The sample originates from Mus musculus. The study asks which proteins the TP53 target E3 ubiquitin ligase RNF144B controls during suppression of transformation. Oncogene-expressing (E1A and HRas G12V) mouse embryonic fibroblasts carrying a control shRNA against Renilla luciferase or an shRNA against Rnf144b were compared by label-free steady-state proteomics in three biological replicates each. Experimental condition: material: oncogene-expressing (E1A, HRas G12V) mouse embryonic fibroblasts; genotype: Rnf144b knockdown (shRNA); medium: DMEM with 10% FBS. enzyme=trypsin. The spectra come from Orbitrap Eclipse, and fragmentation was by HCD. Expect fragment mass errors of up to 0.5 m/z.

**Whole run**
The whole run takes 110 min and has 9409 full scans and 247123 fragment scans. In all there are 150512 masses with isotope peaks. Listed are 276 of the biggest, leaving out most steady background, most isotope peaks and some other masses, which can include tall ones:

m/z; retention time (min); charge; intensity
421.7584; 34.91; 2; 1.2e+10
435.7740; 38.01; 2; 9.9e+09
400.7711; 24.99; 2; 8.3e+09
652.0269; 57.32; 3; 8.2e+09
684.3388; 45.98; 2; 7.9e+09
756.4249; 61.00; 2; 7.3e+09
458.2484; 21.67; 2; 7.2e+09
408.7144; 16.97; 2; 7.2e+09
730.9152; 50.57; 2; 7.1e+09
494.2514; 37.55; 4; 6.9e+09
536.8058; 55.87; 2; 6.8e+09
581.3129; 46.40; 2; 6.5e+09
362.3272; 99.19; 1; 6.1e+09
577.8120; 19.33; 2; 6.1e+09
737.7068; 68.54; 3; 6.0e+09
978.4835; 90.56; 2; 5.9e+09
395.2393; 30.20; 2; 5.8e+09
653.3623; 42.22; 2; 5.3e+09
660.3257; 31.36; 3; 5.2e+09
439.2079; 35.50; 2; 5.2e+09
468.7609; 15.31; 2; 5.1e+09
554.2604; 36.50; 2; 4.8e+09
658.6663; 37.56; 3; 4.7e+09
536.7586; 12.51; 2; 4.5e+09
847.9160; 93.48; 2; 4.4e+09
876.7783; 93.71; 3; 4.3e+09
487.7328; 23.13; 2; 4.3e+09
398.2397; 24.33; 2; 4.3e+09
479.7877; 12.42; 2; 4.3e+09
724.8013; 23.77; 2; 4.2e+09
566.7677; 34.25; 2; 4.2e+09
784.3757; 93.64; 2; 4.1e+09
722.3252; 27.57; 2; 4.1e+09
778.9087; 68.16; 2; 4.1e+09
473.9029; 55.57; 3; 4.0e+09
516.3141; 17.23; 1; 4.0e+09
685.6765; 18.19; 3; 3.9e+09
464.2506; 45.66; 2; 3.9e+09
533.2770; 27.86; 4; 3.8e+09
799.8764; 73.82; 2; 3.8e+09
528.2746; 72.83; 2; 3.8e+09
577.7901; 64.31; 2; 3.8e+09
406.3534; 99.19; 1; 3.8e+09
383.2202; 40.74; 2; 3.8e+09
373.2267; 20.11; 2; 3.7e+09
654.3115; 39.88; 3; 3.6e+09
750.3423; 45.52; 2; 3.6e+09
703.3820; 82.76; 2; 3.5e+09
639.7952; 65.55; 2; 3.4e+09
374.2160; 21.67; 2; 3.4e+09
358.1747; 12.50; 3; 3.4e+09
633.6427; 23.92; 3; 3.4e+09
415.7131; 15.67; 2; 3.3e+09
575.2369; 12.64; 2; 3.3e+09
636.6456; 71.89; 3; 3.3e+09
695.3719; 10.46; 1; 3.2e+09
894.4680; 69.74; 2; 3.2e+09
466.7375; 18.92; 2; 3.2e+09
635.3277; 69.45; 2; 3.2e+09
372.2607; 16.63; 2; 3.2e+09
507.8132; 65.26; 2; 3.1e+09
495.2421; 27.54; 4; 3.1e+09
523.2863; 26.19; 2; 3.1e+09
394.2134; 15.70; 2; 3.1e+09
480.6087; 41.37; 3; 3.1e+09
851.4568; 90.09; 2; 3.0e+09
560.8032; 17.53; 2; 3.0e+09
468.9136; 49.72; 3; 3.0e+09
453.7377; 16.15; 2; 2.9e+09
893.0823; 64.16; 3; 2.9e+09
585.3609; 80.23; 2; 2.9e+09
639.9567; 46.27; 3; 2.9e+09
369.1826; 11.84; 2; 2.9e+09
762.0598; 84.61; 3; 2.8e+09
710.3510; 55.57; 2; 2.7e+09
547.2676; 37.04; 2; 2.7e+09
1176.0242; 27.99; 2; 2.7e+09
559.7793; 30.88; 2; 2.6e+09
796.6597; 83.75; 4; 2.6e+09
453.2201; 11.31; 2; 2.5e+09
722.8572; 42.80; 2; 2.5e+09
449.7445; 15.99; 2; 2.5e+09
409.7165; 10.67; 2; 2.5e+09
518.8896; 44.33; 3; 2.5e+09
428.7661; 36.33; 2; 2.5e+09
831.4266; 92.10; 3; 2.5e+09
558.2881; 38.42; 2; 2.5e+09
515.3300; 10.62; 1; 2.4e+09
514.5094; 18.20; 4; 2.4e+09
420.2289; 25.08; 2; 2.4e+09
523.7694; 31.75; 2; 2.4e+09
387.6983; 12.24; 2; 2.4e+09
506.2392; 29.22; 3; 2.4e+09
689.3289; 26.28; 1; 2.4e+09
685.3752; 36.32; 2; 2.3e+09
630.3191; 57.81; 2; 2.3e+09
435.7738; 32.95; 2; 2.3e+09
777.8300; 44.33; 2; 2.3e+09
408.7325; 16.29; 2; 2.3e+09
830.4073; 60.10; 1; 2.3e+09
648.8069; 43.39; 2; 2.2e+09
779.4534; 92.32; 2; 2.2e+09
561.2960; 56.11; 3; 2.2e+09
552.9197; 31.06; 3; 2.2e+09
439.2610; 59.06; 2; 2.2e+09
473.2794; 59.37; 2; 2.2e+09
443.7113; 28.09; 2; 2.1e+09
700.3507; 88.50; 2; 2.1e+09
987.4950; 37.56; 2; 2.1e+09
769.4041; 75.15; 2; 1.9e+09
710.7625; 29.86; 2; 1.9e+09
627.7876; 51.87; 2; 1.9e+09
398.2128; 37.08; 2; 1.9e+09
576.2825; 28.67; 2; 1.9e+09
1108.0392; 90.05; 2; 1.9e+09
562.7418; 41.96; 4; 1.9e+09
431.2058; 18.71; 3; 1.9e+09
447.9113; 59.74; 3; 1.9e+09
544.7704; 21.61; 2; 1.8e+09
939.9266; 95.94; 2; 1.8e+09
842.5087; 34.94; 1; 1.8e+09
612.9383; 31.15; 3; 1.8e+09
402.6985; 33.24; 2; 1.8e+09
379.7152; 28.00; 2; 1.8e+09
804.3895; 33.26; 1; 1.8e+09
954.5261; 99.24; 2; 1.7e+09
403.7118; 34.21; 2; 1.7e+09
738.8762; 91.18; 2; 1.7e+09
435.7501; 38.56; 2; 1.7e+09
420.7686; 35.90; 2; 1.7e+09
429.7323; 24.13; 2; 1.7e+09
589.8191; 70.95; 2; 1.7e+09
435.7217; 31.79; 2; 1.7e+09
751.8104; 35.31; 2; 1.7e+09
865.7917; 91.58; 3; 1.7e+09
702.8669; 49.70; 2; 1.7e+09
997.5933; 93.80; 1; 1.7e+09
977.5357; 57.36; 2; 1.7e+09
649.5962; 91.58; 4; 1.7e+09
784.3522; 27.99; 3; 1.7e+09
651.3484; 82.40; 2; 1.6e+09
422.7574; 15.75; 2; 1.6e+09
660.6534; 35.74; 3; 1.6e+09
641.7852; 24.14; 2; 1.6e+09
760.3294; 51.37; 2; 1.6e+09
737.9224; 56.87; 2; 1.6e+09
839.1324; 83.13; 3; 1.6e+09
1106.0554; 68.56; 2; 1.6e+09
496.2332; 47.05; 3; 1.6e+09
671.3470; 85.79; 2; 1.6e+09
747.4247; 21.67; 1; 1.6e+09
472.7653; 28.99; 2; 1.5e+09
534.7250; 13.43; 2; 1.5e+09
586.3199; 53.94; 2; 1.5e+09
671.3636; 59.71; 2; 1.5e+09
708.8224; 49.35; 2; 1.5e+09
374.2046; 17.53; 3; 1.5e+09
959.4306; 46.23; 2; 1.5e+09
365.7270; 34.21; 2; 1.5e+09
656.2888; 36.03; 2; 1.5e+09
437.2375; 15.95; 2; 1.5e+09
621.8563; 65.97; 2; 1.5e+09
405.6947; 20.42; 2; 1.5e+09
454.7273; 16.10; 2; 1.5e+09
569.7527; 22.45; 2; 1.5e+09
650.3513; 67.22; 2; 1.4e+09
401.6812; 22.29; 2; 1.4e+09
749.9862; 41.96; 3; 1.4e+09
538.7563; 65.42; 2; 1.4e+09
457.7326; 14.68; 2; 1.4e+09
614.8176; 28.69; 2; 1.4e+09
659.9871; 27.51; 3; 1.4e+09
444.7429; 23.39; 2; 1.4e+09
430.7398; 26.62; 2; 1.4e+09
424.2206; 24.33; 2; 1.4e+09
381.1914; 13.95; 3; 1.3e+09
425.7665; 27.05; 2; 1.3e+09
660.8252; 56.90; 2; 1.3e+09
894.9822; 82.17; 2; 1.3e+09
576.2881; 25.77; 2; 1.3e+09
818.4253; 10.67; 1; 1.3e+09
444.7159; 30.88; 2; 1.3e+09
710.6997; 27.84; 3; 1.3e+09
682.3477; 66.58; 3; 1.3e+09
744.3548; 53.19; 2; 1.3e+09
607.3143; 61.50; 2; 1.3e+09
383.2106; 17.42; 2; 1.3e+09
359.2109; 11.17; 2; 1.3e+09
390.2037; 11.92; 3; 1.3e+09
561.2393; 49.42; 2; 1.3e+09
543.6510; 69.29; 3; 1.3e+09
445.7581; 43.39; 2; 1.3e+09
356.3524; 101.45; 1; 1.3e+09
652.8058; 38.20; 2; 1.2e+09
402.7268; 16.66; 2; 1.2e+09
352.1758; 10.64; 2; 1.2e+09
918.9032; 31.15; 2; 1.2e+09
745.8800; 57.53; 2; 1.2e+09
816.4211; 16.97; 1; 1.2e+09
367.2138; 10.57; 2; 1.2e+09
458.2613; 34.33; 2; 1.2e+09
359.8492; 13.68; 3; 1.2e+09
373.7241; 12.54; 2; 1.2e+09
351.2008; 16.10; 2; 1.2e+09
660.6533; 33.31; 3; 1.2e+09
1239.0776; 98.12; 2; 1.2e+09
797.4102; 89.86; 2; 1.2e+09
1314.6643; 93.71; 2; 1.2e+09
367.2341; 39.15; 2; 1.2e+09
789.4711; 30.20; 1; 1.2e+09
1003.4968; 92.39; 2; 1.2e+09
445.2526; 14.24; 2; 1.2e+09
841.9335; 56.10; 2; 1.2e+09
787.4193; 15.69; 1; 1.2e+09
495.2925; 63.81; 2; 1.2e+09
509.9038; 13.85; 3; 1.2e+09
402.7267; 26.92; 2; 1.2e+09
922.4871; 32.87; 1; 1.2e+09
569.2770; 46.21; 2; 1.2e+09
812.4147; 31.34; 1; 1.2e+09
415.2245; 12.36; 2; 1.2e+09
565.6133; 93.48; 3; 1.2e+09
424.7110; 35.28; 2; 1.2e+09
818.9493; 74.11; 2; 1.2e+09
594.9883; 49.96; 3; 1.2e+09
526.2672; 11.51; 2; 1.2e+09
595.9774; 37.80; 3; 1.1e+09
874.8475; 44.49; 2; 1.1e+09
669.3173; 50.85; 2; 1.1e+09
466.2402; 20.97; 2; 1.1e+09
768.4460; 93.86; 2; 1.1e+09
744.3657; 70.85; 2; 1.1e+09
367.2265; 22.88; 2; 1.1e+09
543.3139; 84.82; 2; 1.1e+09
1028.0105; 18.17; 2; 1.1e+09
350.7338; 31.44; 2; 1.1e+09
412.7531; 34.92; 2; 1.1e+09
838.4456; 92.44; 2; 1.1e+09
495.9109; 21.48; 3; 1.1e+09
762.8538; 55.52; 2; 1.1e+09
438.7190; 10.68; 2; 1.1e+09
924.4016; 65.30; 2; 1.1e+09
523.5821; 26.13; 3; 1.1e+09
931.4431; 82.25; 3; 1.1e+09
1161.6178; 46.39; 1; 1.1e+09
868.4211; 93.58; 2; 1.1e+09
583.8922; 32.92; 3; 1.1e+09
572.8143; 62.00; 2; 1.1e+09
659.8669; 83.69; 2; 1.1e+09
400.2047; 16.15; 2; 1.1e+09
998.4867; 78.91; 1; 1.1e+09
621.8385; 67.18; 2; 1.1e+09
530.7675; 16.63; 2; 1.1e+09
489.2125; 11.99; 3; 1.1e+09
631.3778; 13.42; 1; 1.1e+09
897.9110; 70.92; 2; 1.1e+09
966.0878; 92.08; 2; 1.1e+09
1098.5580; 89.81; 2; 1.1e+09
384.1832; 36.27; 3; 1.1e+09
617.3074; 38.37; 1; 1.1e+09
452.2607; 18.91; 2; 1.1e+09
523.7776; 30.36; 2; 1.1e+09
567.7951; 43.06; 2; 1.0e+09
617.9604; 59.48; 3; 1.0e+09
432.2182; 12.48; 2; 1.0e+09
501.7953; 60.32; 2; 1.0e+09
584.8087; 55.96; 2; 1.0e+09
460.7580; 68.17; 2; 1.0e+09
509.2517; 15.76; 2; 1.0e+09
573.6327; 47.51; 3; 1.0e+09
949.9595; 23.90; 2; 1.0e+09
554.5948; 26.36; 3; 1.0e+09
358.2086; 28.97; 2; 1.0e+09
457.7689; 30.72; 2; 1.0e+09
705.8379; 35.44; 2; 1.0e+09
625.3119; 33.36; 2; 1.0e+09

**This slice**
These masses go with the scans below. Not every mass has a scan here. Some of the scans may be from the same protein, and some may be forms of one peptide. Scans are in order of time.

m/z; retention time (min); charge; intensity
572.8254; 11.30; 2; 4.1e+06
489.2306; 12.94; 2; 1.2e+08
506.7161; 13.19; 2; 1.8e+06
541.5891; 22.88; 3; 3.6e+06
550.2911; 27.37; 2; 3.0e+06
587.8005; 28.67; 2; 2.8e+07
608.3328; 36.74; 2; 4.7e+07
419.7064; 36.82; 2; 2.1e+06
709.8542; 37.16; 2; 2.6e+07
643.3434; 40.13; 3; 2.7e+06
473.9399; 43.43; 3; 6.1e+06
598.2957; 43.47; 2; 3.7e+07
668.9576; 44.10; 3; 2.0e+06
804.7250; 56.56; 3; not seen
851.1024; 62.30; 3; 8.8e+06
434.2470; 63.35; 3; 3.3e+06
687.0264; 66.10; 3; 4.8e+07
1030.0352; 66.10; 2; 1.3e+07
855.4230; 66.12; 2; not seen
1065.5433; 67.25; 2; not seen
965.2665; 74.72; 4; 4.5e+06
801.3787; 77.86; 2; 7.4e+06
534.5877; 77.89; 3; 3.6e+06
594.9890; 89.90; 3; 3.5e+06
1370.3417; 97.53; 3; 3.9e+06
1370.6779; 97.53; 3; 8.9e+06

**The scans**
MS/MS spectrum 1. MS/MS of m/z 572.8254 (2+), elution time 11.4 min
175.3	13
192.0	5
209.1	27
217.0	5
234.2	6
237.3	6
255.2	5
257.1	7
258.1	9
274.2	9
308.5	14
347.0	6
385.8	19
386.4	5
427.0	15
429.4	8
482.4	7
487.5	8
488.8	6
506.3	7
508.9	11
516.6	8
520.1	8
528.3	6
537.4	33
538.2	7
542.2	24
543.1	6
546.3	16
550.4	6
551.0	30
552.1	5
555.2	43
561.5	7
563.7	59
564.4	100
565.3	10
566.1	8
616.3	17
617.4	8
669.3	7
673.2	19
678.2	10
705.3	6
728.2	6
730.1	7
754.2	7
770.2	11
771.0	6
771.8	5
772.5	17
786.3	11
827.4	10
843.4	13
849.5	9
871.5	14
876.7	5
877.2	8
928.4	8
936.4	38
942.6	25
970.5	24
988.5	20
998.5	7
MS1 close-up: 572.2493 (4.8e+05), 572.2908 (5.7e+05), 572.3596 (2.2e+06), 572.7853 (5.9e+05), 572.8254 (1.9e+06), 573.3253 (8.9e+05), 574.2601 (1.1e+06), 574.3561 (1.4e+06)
Best hit: RTTNTPTVVR
Probability correct: 95%
Protein: Host cell factor 1 (Hcfc1, Q61191)
Marked peaks: y1 175.3; y2-NH3 257.1; b2 258.1; y2 274.2; a5 546.3; p-H2O++ 563.7; b7 772.5; y7 786.3; a8 843.4; b8 871.5; a9 942.6; b9 970.5; y9 988.5

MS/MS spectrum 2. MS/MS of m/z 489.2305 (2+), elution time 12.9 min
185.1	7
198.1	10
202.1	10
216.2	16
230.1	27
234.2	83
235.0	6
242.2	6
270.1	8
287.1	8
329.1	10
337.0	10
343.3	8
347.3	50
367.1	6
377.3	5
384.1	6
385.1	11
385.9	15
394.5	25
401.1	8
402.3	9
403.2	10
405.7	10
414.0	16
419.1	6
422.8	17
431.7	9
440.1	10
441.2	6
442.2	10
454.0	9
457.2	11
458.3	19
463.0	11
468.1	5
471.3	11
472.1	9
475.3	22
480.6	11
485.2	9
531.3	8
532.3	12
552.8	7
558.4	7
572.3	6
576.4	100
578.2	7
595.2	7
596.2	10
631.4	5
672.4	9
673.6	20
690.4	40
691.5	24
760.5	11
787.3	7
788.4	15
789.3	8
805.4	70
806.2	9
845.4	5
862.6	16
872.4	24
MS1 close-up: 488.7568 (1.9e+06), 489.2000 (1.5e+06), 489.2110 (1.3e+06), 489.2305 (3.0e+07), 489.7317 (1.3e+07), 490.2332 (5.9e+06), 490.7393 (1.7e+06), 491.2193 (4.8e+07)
Best hit: DGNN(deam)TQLSK
Probability correct: 75%
Lower-ranked matches: DGN(deam)NTQLSK - 25%
These differ only in where the modification sits.
Protein: Protein S100-A11 (S100a11, P50543)
Marked peaks (top candidate): y2 234.2; b3-NH3 270.1; b3 287.1; y3 347.3; b4-H2O 384.1; b4-NH3 385.1; b4 402.3; y7++ 403.2; y8++ 431.7; y4-NH3 458.3; y4 475.3; b5-H2O 485.2; y5-H2O 558.4; y5 576.4; b6 631.4; y7 805.4; y8-NH3 845.4; y8 862.6

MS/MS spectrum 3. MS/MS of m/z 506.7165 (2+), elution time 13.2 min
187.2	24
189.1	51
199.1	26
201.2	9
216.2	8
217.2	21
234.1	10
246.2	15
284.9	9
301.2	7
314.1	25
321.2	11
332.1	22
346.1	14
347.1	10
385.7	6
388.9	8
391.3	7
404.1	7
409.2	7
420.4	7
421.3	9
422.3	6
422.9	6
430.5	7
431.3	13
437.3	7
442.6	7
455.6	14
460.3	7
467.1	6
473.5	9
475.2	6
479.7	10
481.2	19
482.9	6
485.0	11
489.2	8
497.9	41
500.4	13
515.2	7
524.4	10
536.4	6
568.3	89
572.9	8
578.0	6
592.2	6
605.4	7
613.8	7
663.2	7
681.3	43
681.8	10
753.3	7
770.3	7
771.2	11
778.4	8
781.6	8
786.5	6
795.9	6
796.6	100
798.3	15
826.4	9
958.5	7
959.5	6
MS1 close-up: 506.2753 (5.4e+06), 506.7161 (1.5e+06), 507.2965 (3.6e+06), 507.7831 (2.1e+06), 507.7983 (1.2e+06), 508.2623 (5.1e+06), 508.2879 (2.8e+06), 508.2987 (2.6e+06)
Best hit: DTDLSC(cam)SSK
Probability correct: 99%
Protein: EH domain-binding protein 1-like protein 1 (Ehbp1l1, Q99MS7)
Marked peaks: a2 189.1; b2-H2O 199.1; y2-H2O 216.2; b2 217.2; y2 234.1; y5++ 284.9; b3-H2O 314.1; y3 321.2; b3 332.1; y4 481.2; p-H2O++ 497.9; y5 568.3; y6-H2O 663.2; y6 681.3; y7-H2O 778.4; y7 796.6

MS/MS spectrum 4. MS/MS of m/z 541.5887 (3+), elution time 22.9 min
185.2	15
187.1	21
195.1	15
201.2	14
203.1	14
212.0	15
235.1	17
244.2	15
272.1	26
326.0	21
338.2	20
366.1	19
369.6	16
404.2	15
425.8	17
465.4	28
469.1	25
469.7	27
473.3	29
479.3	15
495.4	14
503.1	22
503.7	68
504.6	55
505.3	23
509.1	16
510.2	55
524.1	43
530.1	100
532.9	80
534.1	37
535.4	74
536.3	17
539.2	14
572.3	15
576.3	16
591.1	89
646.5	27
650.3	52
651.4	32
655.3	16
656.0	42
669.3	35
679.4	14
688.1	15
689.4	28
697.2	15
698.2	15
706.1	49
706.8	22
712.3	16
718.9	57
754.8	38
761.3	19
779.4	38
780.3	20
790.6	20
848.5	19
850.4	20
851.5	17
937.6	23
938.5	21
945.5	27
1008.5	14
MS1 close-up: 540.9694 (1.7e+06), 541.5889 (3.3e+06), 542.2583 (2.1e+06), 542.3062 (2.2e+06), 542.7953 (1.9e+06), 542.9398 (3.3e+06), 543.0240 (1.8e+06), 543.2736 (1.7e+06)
Best hit: NPTETAASAEDMTRK isolated at M+1
Probability correct: 99%
Protein: SH3 domain-binding protein 1 (Sh3bp1, P55194)
Marked peaks: b2-NH3 195.1; b2 212.0; y3 404.2; y7++ 425.8; y8++ 469.1; y14+++ 503.7; y4 535.4; y4 iso1 536.3; y11++ 591.1; y5 650.3; y12++ 655.3; y13++ 706.1; y14++ 754.8; y6-H2O 761.3; y6 779.4; y6 iso1 780.3; y7 850.4; y8 937.6; y9 1008.5

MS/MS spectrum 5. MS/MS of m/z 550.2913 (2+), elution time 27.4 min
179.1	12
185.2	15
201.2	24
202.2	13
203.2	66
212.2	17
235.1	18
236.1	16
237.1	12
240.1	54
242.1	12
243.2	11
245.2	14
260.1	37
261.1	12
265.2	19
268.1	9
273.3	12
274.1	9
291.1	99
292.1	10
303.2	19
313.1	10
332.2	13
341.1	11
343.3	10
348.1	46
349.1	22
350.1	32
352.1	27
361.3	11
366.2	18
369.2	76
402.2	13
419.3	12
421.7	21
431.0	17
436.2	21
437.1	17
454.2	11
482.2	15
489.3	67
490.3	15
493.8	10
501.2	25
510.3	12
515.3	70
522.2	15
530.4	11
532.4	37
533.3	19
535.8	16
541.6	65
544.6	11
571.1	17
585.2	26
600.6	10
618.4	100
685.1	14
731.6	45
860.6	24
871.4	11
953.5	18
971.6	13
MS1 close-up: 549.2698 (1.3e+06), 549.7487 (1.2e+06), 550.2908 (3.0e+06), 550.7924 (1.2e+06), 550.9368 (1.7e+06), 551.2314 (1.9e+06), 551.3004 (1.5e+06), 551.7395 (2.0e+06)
Best hit: (pyro)-QQELESVRK
Probability correct: 99%
Protein: Switch-associated protein 70 (Swap70, Q6A028)
Marked peaks: a2 212.2; b2 240.1; y4++ 245.2; y2 303.2; a3 341.1; b3-NH3 352.1; b3 369.2; y3 402.2; y7++ 431.0; b4 482.2; y4 489.3; y4 iso1 490.3; p-H2O++ 541.6; y5 618.4; y6 731.6; y7 860.6; b8 953.5; y8-NH3 971.6

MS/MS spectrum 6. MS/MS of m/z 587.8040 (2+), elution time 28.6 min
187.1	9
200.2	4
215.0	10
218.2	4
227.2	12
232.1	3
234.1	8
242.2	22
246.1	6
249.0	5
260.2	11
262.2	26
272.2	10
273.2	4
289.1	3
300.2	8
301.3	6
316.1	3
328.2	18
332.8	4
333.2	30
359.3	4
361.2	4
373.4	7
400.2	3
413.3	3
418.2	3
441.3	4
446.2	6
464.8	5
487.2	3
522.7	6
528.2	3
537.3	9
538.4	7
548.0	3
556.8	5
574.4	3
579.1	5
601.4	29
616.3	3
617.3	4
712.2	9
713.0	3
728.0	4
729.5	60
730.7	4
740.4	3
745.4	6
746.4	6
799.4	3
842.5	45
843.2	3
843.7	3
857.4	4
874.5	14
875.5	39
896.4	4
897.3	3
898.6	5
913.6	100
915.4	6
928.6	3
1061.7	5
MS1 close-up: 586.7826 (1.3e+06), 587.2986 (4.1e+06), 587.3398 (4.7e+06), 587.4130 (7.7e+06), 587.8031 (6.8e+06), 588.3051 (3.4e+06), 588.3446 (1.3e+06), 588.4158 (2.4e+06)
Best hit: TC(cam)AIQNQLAR
Probability correct: 99%
Protein: SH3 domain-binding protein 1 (Sh3bp1, P55194)
Marked peaks: a2 234.1; y2 246.1; b2 262.2; b3 333.2; y3 359.3; a4 418.2; b4 446.2; y9++ 537.3; b5 574.4; y5 601.4; y6 729.5; b7-NH3 799.4; y7 842.5; y8 913.6

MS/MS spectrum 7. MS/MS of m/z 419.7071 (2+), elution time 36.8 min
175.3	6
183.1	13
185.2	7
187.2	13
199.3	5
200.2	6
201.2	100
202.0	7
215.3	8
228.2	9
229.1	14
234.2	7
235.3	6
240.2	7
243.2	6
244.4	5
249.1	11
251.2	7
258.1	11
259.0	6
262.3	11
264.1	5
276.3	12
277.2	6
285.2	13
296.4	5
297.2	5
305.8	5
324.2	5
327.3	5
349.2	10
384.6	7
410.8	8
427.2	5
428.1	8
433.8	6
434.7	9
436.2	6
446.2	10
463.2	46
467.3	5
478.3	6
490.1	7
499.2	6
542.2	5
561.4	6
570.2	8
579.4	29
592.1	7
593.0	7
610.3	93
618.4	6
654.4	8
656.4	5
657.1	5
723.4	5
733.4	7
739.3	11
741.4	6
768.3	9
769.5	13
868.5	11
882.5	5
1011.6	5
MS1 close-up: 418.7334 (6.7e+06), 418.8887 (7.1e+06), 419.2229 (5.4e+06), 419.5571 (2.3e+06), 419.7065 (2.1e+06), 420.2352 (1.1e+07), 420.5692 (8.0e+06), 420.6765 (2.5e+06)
Best hit: DLFNSSR
Probability correct: 99%
Protein: Nucleus accumbens-associated protein 1 (Nacc1, Q7TSZ8)
Marked peaks: a2 201.2; b2 229.1; y2 262.3; y5++ 305.8; y3 349.2; p-H2O++ 410.8; y4-NH3 446.2; y4 463.2; y5 610.3; y6 723.4

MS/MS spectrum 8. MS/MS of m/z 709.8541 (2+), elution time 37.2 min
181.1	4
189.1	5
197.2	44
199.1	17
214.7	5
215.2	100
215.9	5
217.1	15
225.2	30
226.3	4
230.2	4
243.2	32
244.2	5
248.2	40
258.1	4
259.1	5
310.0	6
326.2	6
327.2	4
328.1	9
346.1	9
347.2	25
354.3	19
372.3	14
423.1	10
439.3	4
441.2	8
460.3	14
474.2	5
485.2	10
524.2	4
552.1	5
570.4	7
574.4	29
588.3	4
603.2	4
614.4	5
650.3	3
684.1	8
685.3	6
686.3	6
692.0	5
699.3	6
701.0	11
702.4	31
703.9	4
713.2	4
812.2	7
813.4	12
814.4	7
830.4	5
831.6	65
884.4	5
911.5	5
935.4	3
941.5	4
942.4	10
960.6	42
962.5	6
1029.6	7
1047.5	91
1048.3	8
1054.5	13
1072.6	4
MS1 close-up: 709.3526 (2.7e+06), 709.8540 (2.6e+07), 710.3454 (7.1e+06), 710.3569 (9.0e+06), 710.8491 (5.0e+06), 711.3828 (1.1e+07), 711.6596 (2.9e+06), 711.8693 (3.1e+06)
Best hit: EIESEEQNLVTK
Probability correct: 99%
Protein: Delta(14)-sterol reductase LBR (Lbr, Q3U9G9)
Marked peaks: a2 215.2; b2-H2O 225.2; y2-H2O 230.2; b2 243.2; y2 248.2; y3 347.2; b3-H2O 354.3; b3 372.3; b4-H2O 441.2; y4 460.3; b5-H2O 570.4; y5 574.4; b5 588.3; b6-H2O 699.3; p-H2O++ 701.0; y6 702.4; y7-H2O 813.4; y7 831.6; b8-H2O 941.5; b8-NH3 942.4; y8 960.6; y9-H2O 1029.6; y9 1047.5; b9-H2O 1054.5; b9 1072.6

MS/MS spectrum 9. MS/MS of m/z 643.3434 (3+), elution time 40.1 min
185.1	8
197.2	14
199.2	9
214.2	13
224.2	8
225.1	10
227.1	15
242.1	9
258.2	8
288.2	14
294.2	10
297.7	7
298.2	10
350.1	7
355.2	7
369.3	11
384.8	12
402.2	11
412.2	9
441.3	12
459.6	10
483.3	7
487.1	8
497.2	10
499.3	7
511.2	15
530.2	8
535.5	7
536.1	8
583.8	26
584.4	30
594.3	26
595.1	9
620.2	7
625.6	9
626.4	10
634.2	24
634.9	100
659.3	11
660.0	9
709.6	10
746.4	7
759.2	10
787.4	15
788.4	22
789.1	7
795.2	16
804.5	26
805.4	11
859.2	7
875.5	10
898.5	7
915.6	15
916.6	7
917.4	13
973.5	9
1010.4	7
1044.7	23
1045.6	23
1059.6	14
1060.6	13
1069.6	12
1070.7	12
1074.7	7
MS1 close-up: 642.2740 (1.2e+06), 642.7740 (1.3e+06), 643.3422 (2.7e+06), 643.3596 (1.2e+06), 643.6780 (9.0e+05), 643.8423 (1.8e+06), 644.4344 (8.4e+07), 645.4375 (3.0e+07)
Best hit: GGPEAVGGHPPPPALPPQPR
Probability correct: 90%
Protein: SH3 domain-binding protein 1 (Sh3bp1, P55194)
Marked peaks: y5++ 297.7; b5 412.2; a6 483.3; y9++ 487.1; y4 497.2; b6 511.2; y16+++ 530.2; y10++ 535.5; y11++ 583.8; y5 594.3; y14++ 709.6; y15++ 759.2; y8 875.5; y18-H2O++ 898.5; y10 1069.6

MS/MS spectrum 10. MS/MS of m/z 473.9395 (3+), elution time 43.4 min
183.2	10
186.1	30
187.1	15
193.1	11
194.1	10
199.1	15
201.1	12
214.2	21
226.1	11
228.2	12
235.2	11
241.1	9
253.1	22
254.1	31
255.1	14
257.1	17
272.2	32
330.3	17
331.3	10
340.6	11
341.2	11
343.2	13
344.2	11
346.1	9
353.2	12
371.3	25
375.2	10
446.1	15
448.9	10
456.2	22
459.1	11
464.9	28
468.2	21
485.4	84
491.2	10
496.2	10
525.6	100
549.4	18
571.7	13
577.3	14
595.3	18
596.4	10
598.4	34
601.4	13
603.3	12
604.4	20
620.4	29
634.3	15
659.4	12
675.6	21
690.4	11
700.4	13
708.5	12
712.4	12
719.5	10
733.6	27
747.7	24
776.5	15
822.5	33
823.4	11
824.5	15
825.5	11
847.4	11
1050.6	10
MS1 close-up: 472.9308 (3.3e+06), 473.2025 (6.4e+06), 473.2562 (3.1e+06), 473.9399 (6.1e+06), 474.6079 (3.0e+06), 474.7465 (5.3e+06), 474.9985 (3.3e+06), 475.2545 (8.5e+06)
Best hit: LVHTGSLNINVPR
Probability correct: 99%
Protein: 3',5'-cyclic-AMP phosphodiesterase 4A (Pde4a, O89084)
Marked peaks: y3++ 186.1; y2 272.2; y3 371.3; y4 or y9++ 485.4; b10++ 525.6; b6 595.3; y5 598.4; y11++ 604.4; b7-H2O 690.4; b7 708.5; b8 822.5; b8 iso1 823.4

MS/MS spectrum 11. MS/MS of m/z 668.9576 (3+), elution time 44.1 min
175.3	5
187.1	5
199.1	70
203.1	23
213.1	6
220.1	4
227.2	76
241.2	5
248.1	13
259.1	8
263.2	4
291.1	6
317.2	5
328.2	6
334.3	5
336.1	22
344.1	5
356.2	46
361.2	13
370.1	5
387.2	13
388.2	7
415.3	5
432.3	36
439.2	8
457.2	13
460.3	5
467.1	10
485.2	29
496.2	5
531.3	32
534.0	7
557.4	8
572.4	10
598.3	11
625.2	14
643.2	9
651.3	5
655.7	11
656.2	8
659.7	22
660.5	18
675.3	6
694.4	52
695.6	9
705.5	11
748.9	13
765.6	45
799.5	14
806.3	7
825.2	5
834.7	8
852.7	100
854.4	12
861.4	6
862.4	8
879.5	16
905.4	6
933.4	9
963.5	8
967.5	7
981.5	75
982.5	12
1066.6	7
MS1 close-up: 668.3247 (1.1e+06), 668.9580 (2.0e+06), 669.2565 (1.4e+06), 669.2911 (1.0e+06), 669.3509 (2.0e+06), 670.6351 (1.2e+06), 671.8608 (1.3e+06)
Best hit: SC(cam)C(cam)TSVN(deam)EVIC(cam)HGIPDR
Probability correct: 95%
Protein: Methionine aminopeptidase 1 (Metap1, Q8BP48)
Marked peaks: y1 175.3; a2 220.1; b2 248.1; y9+++ 356.2; y3-NH3 370.1; y3 387.2; y9++ 534.0; y5 557.4; y10++ 598.3; b11++ or y11++ 656.2; y6 694.4; y6 iso1 695.6; y12++ 705.5; y13++ 748.9; y14++ 799.5; y7 854.4; y15++ 879.5; y8 967.5; y9 1066.6

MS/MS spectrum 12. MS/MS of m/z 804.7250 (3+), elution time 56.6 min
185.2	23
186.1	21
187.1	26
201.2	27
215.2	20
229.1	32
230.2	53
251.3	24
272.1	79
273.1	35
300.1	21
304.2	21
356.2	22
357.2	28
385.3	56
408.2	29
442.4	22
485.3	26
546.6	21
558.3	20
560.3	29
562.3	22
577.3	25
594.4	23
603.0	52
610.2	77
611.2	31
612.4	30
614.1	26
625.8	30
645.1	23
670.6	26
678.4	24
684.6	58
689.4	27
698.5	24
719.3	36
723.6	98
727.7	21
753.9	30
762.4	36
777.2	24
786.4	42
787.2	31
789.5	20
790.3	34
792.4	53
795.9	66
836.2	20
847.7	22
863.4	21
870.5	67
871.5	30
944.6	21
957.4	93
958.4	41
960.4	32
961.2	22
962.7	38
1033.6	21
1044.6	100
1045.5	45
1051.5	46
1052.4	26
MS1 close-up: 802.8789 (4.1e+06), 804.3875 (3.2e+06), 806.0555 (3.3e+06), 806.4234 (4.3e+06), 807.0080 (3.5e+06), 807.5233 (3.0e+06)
Best hit: TKPLHLVEGDNYSSFISDTC(cam)K isolated at M+1
Probability correct: 99%
Protein: Nucleus accumbens-associated protein 1 (Nacc1, Q7TSZ8)
Marked peaks: b2 230.2; y3 408.2; b5-NH3 560.3; b5 577.3; b11++ 603.0; y5 610.2; y5 iso1 611.2; b12++ 684.6; y6 723.6; b7 789.5; b15-H2O++ 836.2; y7 870.5; y7 iso1 871.5; y8 957.4; y8 iso1 958.4; y9 1044.6; y9 iso1 1045.5

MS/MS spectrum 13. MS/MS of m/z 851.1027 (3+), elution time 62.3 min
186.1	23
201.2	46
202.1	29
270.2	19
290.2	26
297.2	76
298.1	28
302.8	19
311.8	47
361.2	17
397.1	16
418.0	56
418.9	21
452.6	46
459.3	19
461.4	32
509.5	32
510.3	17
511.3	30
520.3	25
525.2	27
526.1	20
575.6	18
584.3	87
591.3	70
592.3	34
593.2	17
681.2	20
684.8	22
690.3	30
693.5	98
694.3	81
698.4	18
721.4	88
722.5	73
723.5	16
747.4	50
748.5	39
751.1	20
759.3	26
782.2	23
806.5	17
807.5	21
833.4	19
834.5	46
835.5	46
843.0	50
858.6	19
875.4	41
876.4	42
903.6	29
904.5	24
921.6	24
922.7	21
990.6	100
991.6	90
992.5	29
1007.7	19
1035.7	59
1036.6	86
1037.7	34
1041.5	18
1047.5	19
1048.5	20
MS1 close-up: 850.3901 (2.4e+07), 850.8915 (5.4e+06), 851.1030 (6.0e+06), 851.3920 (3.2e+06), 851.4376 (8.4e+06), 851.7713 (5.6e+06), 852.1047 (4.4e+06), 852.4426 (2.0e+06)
Best hit: RLPASPVISNMPAQVDQGVATEDR
Probability correct: 99%
Protein: SH3 domain-binding protein 1 (Sh3bp1, P55194)
Marked peaks: b2 270.2; y2 290.2; b6++ 311.8; b7++ 361.2; b8++ 418.0; b9++ 461.4; y4 520.3; b5 525.2; y5 591.3; y5 iso1 592.3; y6 690.3; y13++ 693.5; b7 721.4; y7 747.4; y14++ 759.3; a8 806.5; b8 834.5; y8 875.4; b9 921.6; y9 990.6; b10 1035.7; y20-H2O++ 1048.5

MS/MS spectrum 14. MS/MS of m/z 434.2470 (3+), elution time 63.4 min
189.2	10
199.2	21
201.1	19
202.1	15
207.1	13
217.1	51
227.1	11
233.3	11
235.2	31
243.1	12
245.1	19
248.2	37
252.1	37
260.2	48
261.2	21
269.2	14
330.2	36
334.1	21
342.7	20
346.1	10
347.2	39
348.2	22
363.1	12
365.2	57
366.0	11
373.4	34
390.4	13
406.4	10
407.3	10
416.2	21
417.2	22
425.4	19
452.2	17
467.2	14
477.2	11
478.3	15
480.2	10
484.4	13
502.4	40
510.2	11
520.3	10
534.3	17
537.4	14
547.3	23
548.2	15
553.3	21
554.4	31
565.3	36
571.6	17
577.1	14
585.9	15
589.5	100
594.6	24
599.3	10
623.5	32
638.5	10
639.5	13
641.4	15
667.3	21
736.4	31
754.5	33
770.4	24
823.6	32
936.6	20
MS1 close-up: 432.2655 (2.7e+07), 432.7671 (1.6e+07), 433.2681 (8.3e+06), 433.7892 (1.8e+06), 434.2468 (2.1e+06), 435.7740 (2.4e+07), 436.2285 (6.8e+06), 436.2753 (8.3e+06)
Best hit: LNHLSFSELLK
Probability correct: 99%
Protein: Trafficking protein particle complex 8 (Trappc8, A0A286YCX6)
Marked peaks: y2 260.2; b3-H2O 347.2; b3 365.2; b3 iso1 366.0; y3 373.4; b4 478.3; y4-H2O 484.4; y4 502.4; y9++ 537.4; b5 565.3; y5 589.5; y10++ 594.6; y6 736.4; y7 823.6; y8 936.6

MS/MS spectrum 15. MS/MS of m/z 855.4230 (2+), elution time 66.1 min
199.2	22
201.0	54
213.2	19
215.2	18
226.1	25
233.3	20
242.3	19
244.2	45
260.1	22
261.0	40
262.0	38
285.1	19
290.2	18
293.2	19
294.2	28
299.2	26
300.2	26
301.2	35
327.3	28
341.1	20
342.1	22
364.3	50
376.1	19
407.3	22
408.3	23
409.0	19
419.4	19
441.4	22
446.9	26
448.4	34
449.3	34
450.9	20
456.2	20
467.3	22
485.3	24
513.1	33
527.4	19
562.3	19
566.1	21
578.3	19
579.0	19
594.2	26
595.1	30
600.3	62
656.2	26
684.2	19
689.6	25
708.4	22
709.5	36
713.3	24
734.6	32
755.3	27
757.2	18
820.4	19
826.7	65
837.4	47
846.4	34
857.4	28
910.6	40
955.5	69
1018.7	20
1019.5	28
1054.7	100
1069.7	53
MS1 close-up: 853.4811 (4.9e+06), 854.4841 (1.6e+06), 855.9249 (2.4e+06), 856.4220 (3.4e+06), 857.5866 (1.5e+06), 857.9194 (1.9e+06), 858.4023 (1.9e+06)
Best hit: SLYYEVEILSHDNK
Probability correct: 99%
Protein: Delta(14)-sterol reductase LBR (Lbr, Q3U9G9)
Marked peaks: b2 201.0; y2 261.0; b3 364.3; y3 376.1; y4 513.1; b4 527.4; y5 600.3; b5 656.2; y6 713.3; b6 755.3; y7 826.7; p-H2O++ 846.4; y8 955.5; y9 1054.7

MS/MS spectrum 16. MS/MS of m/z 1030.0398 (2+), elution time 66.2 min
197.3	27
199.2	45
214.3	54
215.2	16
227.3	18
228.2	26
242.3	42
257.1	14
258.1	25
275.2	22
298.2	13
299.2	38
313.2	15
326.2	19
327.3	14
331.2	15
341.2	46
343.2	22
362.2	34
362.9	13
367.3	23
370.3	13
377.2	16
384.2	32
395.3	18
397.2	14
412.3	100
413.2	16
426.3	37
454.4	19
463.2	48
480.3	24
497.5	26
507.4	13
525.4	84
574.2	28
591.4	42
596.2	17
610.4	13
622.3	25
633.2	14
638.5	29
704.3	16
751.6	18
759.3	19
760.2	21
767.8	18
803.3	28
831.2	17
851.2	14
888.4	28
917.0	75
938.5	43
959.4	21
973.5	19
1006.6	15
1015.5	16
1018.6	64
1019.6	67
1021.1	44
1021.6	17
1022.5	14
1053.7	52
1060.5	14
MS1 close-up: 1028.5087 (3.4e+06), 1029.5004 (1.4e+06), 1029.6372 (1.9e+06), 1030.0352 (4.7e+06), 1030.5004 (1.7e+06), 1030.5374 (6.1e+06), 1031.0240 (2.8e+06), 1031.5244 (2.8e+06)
Best hit: LIGGLAIAC(cam)HDSFIQTSQK
Probability correct: 99%
Protein: Protein S100-A11 (S100a11, P50543)
Marked peaks: a2 199.2; b2 227.3; y2-H2O 257.1; y2-NH3 258.1; y2 275.2; a4 313.2; b4 341.2; y3 362.2; b5 454.4; y4 463.2; b6 525.4; y5 591.4; a7 610.4; b7 638.5; y16++ 888.4; y17++ 917.0; y8 938.5; y18++ 973.5; b10 1006.6; p-H2O++ 1021.1; y9 1053.7

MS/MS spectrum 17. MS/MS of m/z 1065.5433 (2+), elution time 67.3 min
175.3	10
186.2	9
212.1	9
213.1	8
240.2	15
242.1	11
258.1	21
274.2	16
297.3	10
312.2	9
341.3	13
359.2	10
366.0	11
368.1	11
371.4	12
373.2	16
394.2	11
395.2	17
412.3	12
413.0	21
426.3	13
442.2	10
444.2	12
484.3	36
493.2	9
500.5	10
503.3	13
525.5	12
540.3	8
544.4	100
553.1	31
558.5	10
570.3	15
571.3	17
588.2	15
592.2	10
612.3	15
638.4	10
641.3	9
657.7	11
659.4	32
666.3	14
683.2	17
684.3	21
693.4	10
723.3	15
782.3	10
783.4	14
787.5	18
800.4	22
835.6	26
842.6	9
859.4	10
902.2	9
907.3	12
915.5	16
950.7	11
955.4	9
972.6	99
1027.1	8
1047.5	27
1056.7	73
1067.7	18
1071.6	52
Best hit: QETAASLVTSAVGQQN(deam)GNVVR
Probability correct: 98%
Protein: Host cell factor 1 (Hcfc1, Q61191)
Marked peaks: b2-H2O 240.2; b2 258.1; y2 274.2; b3 359.2; y3 373.2; b4-H2O 412.3; b5-NH3 484.3; y5 544.4; b6-H2O 570.3; b6-NH3 571.3; b6 588.2; y6-H2O 641.3; y6 659.4; b7-NH3 684.3; b8-NH3 783.4; y7 787.5; b8 800.4; y8 915.5; y9 972.6; p-H2O++ 1056.7; y10 1071.6

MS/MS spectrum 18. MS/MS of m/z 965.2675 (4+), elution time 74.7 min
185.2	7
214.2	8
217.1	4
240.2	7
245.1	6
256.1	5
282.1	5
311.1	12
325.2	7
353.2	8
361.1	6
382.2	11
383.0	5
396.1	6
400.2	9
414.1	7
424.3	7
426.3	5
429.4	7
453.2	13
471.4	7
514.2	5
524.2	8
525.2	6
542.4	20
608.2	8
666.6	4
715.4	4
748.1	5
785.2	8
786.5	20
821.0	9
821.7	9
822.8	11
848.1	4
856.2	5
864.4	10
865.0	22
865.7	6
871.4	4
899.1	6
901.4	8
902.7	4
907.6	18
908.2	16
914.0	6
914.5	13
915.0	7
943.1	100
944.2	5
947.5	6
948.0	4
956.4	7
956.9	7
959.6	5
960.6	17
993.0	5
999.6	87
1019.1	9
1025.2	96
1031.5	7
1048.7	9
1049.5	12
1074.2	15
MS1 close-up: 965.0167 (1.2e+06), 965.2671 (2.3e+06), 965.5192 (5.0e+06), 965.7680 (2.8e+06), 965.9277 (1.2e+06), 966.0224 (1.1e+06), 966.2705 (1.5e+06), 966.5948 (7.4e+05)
Best hit: EQAAAAPFPSPAPASPAISVIGVSAGGHTLSRPPPAQVPR isolated at M+1
Probability correct: 60%
Lower-ranked matches: EQAAAAPFPSPAPASPAISVIGVSAGGHTLSRPPPAQ(deam)VPR - 15%
Either deamidation, or the instrument picked a heavier isotope.
Protein: Transcription factor E3 (Tfe3, Q64092), if the peptide is right
Marked peaks (top candidate): b2-H2O 240.2; b3-H2O 311.1; b4-H2O 382.2; b4 400.2; b5-H2O 453.2; b5 471.4; b6 542.4; b8 786.5; y16++ 821.0; y17++ 864.4; y28+++ 907.6; p-H2O++++ 960.6; y21++ 1048.7; b11-H2O 1049.5

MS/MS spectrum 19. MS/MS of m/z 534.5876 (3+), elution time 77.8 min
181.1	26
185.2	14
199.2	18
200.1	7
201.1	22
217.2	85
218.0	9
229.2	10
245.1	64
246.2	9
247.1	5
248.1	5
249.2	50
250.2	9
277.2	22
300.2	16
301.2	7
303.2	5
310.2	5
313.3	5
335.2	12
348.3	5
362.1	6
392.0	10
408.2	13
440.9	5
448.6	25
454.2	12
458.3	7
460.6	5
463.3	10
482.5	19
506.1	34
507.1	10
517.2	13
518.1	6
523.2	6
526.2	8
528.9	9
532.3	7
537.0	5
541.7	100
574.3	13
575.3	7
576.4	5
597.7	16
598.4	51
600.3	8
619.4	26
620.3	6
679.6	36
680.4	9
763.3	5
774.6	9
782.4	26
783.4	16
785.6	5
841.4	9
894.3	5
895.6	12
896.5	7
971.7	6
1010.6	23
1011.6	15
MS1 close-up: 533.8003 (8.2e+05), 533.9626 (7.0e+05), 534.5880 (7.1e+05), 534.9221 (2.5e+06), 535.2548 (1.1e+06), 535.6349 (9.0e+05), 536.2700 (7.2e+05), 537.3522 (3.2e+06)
Best hit: DEYLADLYHFSTK
Probability correct: 99%
Protein: SH3 domain-binding protein 1 (Sh3bp1, P55194)
Marked peaks: a2 217.2; b2 245.1; y2 248.1; y5++ 310.2; y3 335.2; y6++ 392.0; b3 408.2; y7++ 448.6; y8++ 506.1; p-H2O+++ 528.9; y9++ 541.7; b5-H2O 574.3; b5-H2O iso1 575.3; y5 619.4; y5 iso1 620.3; y11++ 679.6; y6 782.4; y6 iso1 783.4; y7 895.6; y7 iso1 896.5; y8 1010.6; y8 iso1 1011.6

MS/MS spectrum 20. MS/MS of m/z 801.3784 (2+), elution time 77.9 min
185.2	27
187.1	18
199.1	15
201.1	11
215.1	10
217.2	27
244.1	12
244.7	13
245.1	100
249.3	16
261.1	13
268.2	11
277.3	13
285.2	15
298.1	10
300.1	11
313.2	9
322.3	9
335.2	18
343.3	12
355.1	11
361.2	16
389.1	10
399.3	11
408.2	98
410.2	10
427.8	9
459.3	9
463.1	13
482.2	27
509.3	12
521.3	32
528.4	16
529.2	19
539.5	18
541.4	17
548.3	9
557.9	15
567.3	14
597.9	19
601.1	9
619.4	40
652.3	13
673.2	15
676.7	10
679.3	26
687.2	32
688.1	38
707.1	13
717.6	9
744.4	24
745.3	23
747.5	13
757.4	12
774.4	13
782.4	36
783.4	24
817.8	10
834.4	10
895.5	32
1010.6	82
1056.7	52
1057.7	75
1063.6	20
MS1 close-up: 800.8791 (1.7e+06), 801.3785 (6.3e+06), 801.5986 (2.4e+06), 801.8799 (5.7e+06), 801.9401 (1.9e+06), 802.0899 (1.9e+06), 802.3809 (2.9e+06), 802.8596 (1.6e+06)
The same neutral mass as scan 19, at another charge and at about the same time. The peaks in common include scan 19's b2, b3, y3, y5, y6, y7, y8 and y9++.
Best hit: DEYLADLYHFSTK
Probability correct: 99%
Protein: SH3 domain-binding protein 1 (Sh3bp1, P55194)
Marked peaks: a2 217.2; b2 245.1; y3 335.2; b3 408.2; y4 482.2; b4 521.3; y9++ 541.4; y10++ 597.9; y5 619.4; y11++ or a6 679.3; y6 782.4; y7 895.5; y8 1010.6; y9-H2O 1063.6

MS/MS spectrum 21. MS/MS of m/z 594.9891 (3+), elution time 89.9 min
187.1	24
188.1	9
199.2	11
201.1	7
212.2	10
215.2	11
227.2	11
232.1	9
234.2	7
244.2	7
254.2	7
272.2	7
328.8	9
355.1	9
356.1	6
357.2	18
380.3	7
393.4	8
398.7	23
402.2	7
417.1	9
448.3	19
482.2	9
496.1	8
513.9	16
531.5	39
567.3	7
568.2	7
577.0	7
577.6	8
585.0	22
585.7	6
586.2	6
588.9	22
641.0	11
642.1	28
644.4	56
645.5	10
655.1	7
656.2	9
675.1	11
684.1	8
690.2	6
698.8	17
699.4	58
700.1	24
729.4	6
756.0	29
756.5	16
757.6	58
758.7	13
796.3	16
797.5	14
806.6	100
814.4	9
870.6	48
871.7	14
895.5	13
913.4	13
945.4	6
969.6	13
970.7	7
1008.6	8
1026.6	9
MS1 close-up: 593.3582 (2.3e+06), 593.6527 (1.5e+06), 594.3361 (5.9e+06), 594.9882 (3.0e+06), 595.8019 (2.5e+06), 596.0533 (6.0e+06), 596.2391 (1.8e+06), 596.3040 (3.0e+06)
Best hit: AC(cam)ANPAAGTVILLENLR
Probability correct: 99%
Protein: Phosphoglycerate kinase 1 (Pgk1, P09411)
Marked peaks: b2 232.1; b8++ 357.2; b9-H2O++ 398.7; y3 402.2; b4 417.1; b10-H2O++ 448.3; b5-H2O 496.1; b11++ 513.9; y4 531.5; b6-H2O 567.3; b6-NH3 568.2; y5 644.4; y5 iso1 645.5; b7 656.2; y13++ 684.1; y6 757.6; y6 iso1 758.7; b9 814.4; y7 870.6; y7 iso1 871.7; b10 913.4; y8 969.6; y8 iso1 970.7; b11 1026.6

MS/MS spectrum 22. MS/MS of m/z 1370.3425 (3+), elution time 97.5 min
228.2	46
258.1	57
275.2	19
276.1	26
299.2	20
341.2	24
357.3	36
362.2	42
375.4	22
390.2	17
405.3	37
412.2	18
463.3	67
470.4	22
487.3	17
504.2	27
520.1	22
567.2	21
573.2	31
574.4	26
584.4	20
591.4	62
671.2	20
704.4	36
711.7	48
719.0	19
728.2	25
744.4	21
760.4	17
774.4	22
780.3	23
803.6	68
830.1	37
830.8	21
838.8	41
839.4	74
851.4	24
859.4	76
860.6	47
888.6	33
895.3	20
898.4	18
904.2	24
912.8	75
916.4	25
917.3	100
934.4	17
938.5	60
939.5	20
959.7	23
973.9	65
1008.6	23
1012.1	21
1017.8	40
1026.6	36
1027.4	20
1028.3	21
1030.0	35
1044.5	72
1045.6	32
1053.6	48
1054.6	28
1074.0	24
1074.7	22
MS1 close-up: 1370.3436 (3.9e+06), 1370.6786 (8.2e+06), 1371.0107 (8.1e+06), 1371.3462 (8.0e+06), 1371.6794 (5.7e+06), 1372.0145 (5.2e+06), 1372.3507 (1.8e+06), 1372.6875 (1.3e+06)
Compared with scan 16, this peptide measures about 2049.94 Da heavier. Shared peaks include scan 16's y2, y3, y4, y5, y8, y9, y16++ and y18++.
Best hit: KLDLNC(cam)DGQLDFQEFLNLIGGLAIAC(cam)HDSFIQTSQK
Probability correct: 99%
Protein: Protein S100-A11 (S100a11, P50543)
Marked peaks: y2 275.2; b3 357.3; y3 362.2; y4 463.3; b4 470.4; b5 584.4; y5 591.4; y6 704.4; b6 744.4; b13++ 774.4; y14++ 803.6; b14++ 838.8; y7 851.4; b7 859.4; b7 iso1 860.6; y16++ 888.6; b8-H2O 898.4; b8 916.4; y8 938.5; y8 iso1 939.5; y18++ 973.9; y19++ 1030.0; b9 1044.5; b9 iso1 1045.6; y9 1053.6; y9 iso1 1054.6

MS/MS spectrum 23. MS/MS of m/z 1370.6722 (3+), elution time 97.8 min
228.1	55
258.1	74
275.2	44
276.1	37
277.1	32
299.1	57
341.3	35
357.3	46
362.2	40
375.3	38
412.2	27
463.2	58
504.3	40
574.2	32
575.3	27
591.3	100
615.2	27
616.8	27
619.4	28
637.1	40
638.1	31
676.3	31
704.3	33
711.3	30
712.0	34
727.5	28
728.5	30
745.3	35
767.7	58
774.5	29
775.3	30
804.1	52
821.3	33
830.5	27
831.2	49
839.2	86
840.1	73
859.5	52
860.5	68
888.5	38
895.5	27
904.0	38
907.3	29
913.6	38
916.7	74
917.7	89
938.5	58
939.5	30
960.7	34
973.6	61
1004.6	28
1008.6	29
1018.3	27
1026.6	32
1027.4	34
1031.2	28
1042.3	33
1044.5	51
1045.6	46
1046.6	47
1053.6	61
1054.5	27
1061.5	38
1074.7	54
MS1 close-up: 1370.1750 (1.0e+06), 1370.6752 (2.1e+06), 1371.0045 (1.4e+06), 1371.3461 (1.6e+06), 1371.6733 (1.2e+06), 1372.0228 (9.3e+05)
Against scan 22, this peptide measures about 0.99 Da heavier. Shared peaks include scan 22's y2, y3, y4, y5, y6, y8, y9 and y18++.
Best hit: KLDLN(deam)C(cam)DGQLDFQEFLNLIGGLAIAC(cam)HDSFIQTSQK
Probability correct: 55%
Lower-ranked matches: KLDLNC(cam)DGQLDFQEFLN(deam)LIGGLAIAC(cam)HDSFIQTSQK - 20%; KLDLNC(cam)DGQLDFQEFLNLIGGLAIAC(cam)HDSFIQTSQK isolated at M+1 - 10%
Protein: Protein S100-A11 (S100a11, P50543)
Marked peaks (top candidate): y2 275.2; b3 357.3; y3 362.2; y4 463.2; y5 591.3; y6 704.3; y12++ or b12++ 711.3; b6 745.3; b13++ 775.3; b7 860.5; y8 938.5; y8 iso1 939.5; y18++ 973.6; b17++ 1026.6; y9 1053.6; y9 iso1 1054.5

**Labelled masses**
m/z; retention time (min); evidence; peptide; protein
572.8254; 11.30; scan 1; RTTNTPTVVR; Hcfc1
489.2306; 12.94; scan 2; DGNN(deam)TQLSK (site uncertain); S100a11
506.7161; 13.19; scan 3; DTDLSC(cam)SSK; Ehbp1l1
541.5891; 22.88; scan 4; NPTETAASAEDMTRK isolated at M+1; Sh3bp1
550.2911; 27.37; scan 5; (pyro)-QQELESVRK; Swap70
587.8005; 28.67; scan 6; TC(cam)AIQNQLAR; Sh3bp1
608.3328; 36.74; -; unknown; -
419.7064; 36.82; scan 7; DLFNSSR; Nacc1
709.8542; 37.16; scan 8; EIESEEQNLVTK; Lbr
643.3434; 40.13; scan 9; GGPEAVGGHPPPPALPPQPR; Sh3bp1
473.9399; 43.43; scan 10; LVHTGSLNINVPR; Pde4a
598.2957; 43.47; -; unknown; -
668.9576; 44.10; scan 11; SC(cam)C(cam)TSVN(deam)EVIC(cam)HGIPDR; Metap1
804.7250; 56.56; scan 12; TKPLHLVEGDNYSSFISDTC(cam)K isolated at M+1; Nacc1
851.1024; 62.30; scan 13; RLPASPVISNMPAQVDQGVATEDR; Sh3bp1
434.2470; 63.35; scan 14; LNHLSFSELLK; Trappc8
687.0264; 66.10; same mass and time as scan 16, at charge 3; LIGGLAIAC(cam)HDSFIQTSQK; S100a11
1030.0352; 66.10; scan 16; LIGGLAIAC(cam)HDSFIQTSQK; S100a11
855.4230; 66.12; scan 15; SLYYEVEILSHDNK; Lbr
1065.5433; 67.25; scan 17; QETAASLVTSAVGQQN(deam)GNVVR; Hcfc1
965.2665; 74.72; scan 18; EQAAAAPFPSPAPASPAISVIGVSAGGHTLSRPPPAQVPR isolated at M+1 (uncertain); Tfe3, if the peptide is right
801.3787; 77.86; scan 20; DEYLADLYHFSTK; Sh3bp1
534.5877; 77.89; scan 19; DEYLADLYHFSTK; Sh3bp1
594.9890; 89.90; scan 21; AC(cam)ANPAAGTVILLENLR; Pgk1
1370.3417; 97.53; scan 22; KLDLNC(cam)DGQLDFQEFLNLIGGLAIAC(cam)HDSFIQTSQK; S100a11
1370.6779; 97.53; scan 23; KLDLN(deam)C(cam)DGQLDFQEFLNLIGGLAIAC(cam)HDSFIQTSQK (modification uncertain); S100a11

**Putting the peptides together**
- Scans 1 and 17: 2 peptides of Host cell factor 1 (Hcfc1, Q61191). These scans cover residues 1053-1073 and 1137-1146 of its 2045 residues.
- Scans 2, 16, 22 and 23: 3 peptides of Protein S100-A11 (S100a11, P50543). These scans cover residues 23-31 and 61-96 of its 98 residues.
- Scans 4, 6, 9, 13, 19 and 20: 5 peptides of SH3 domain-binding protein 1 (Sh3bp1, P55194). These scans cover residues 101-110, 207-219, 541-555 and 628-671 of its 680 residues.
- Scans 7 and 12: 2 peptides of Nucleus accumbens-associated protein 1 (Nacc1, Q7TSZ8). These scans cover residues 57-63 and 465-485 of its 514 residues.
- Scans 8 and 15: 2 peptides of Delta(14)-sterol reductase LBR (Lbr, Q3U9G9). These scans cover residues 20-33 and 189-200 of its 626 residues.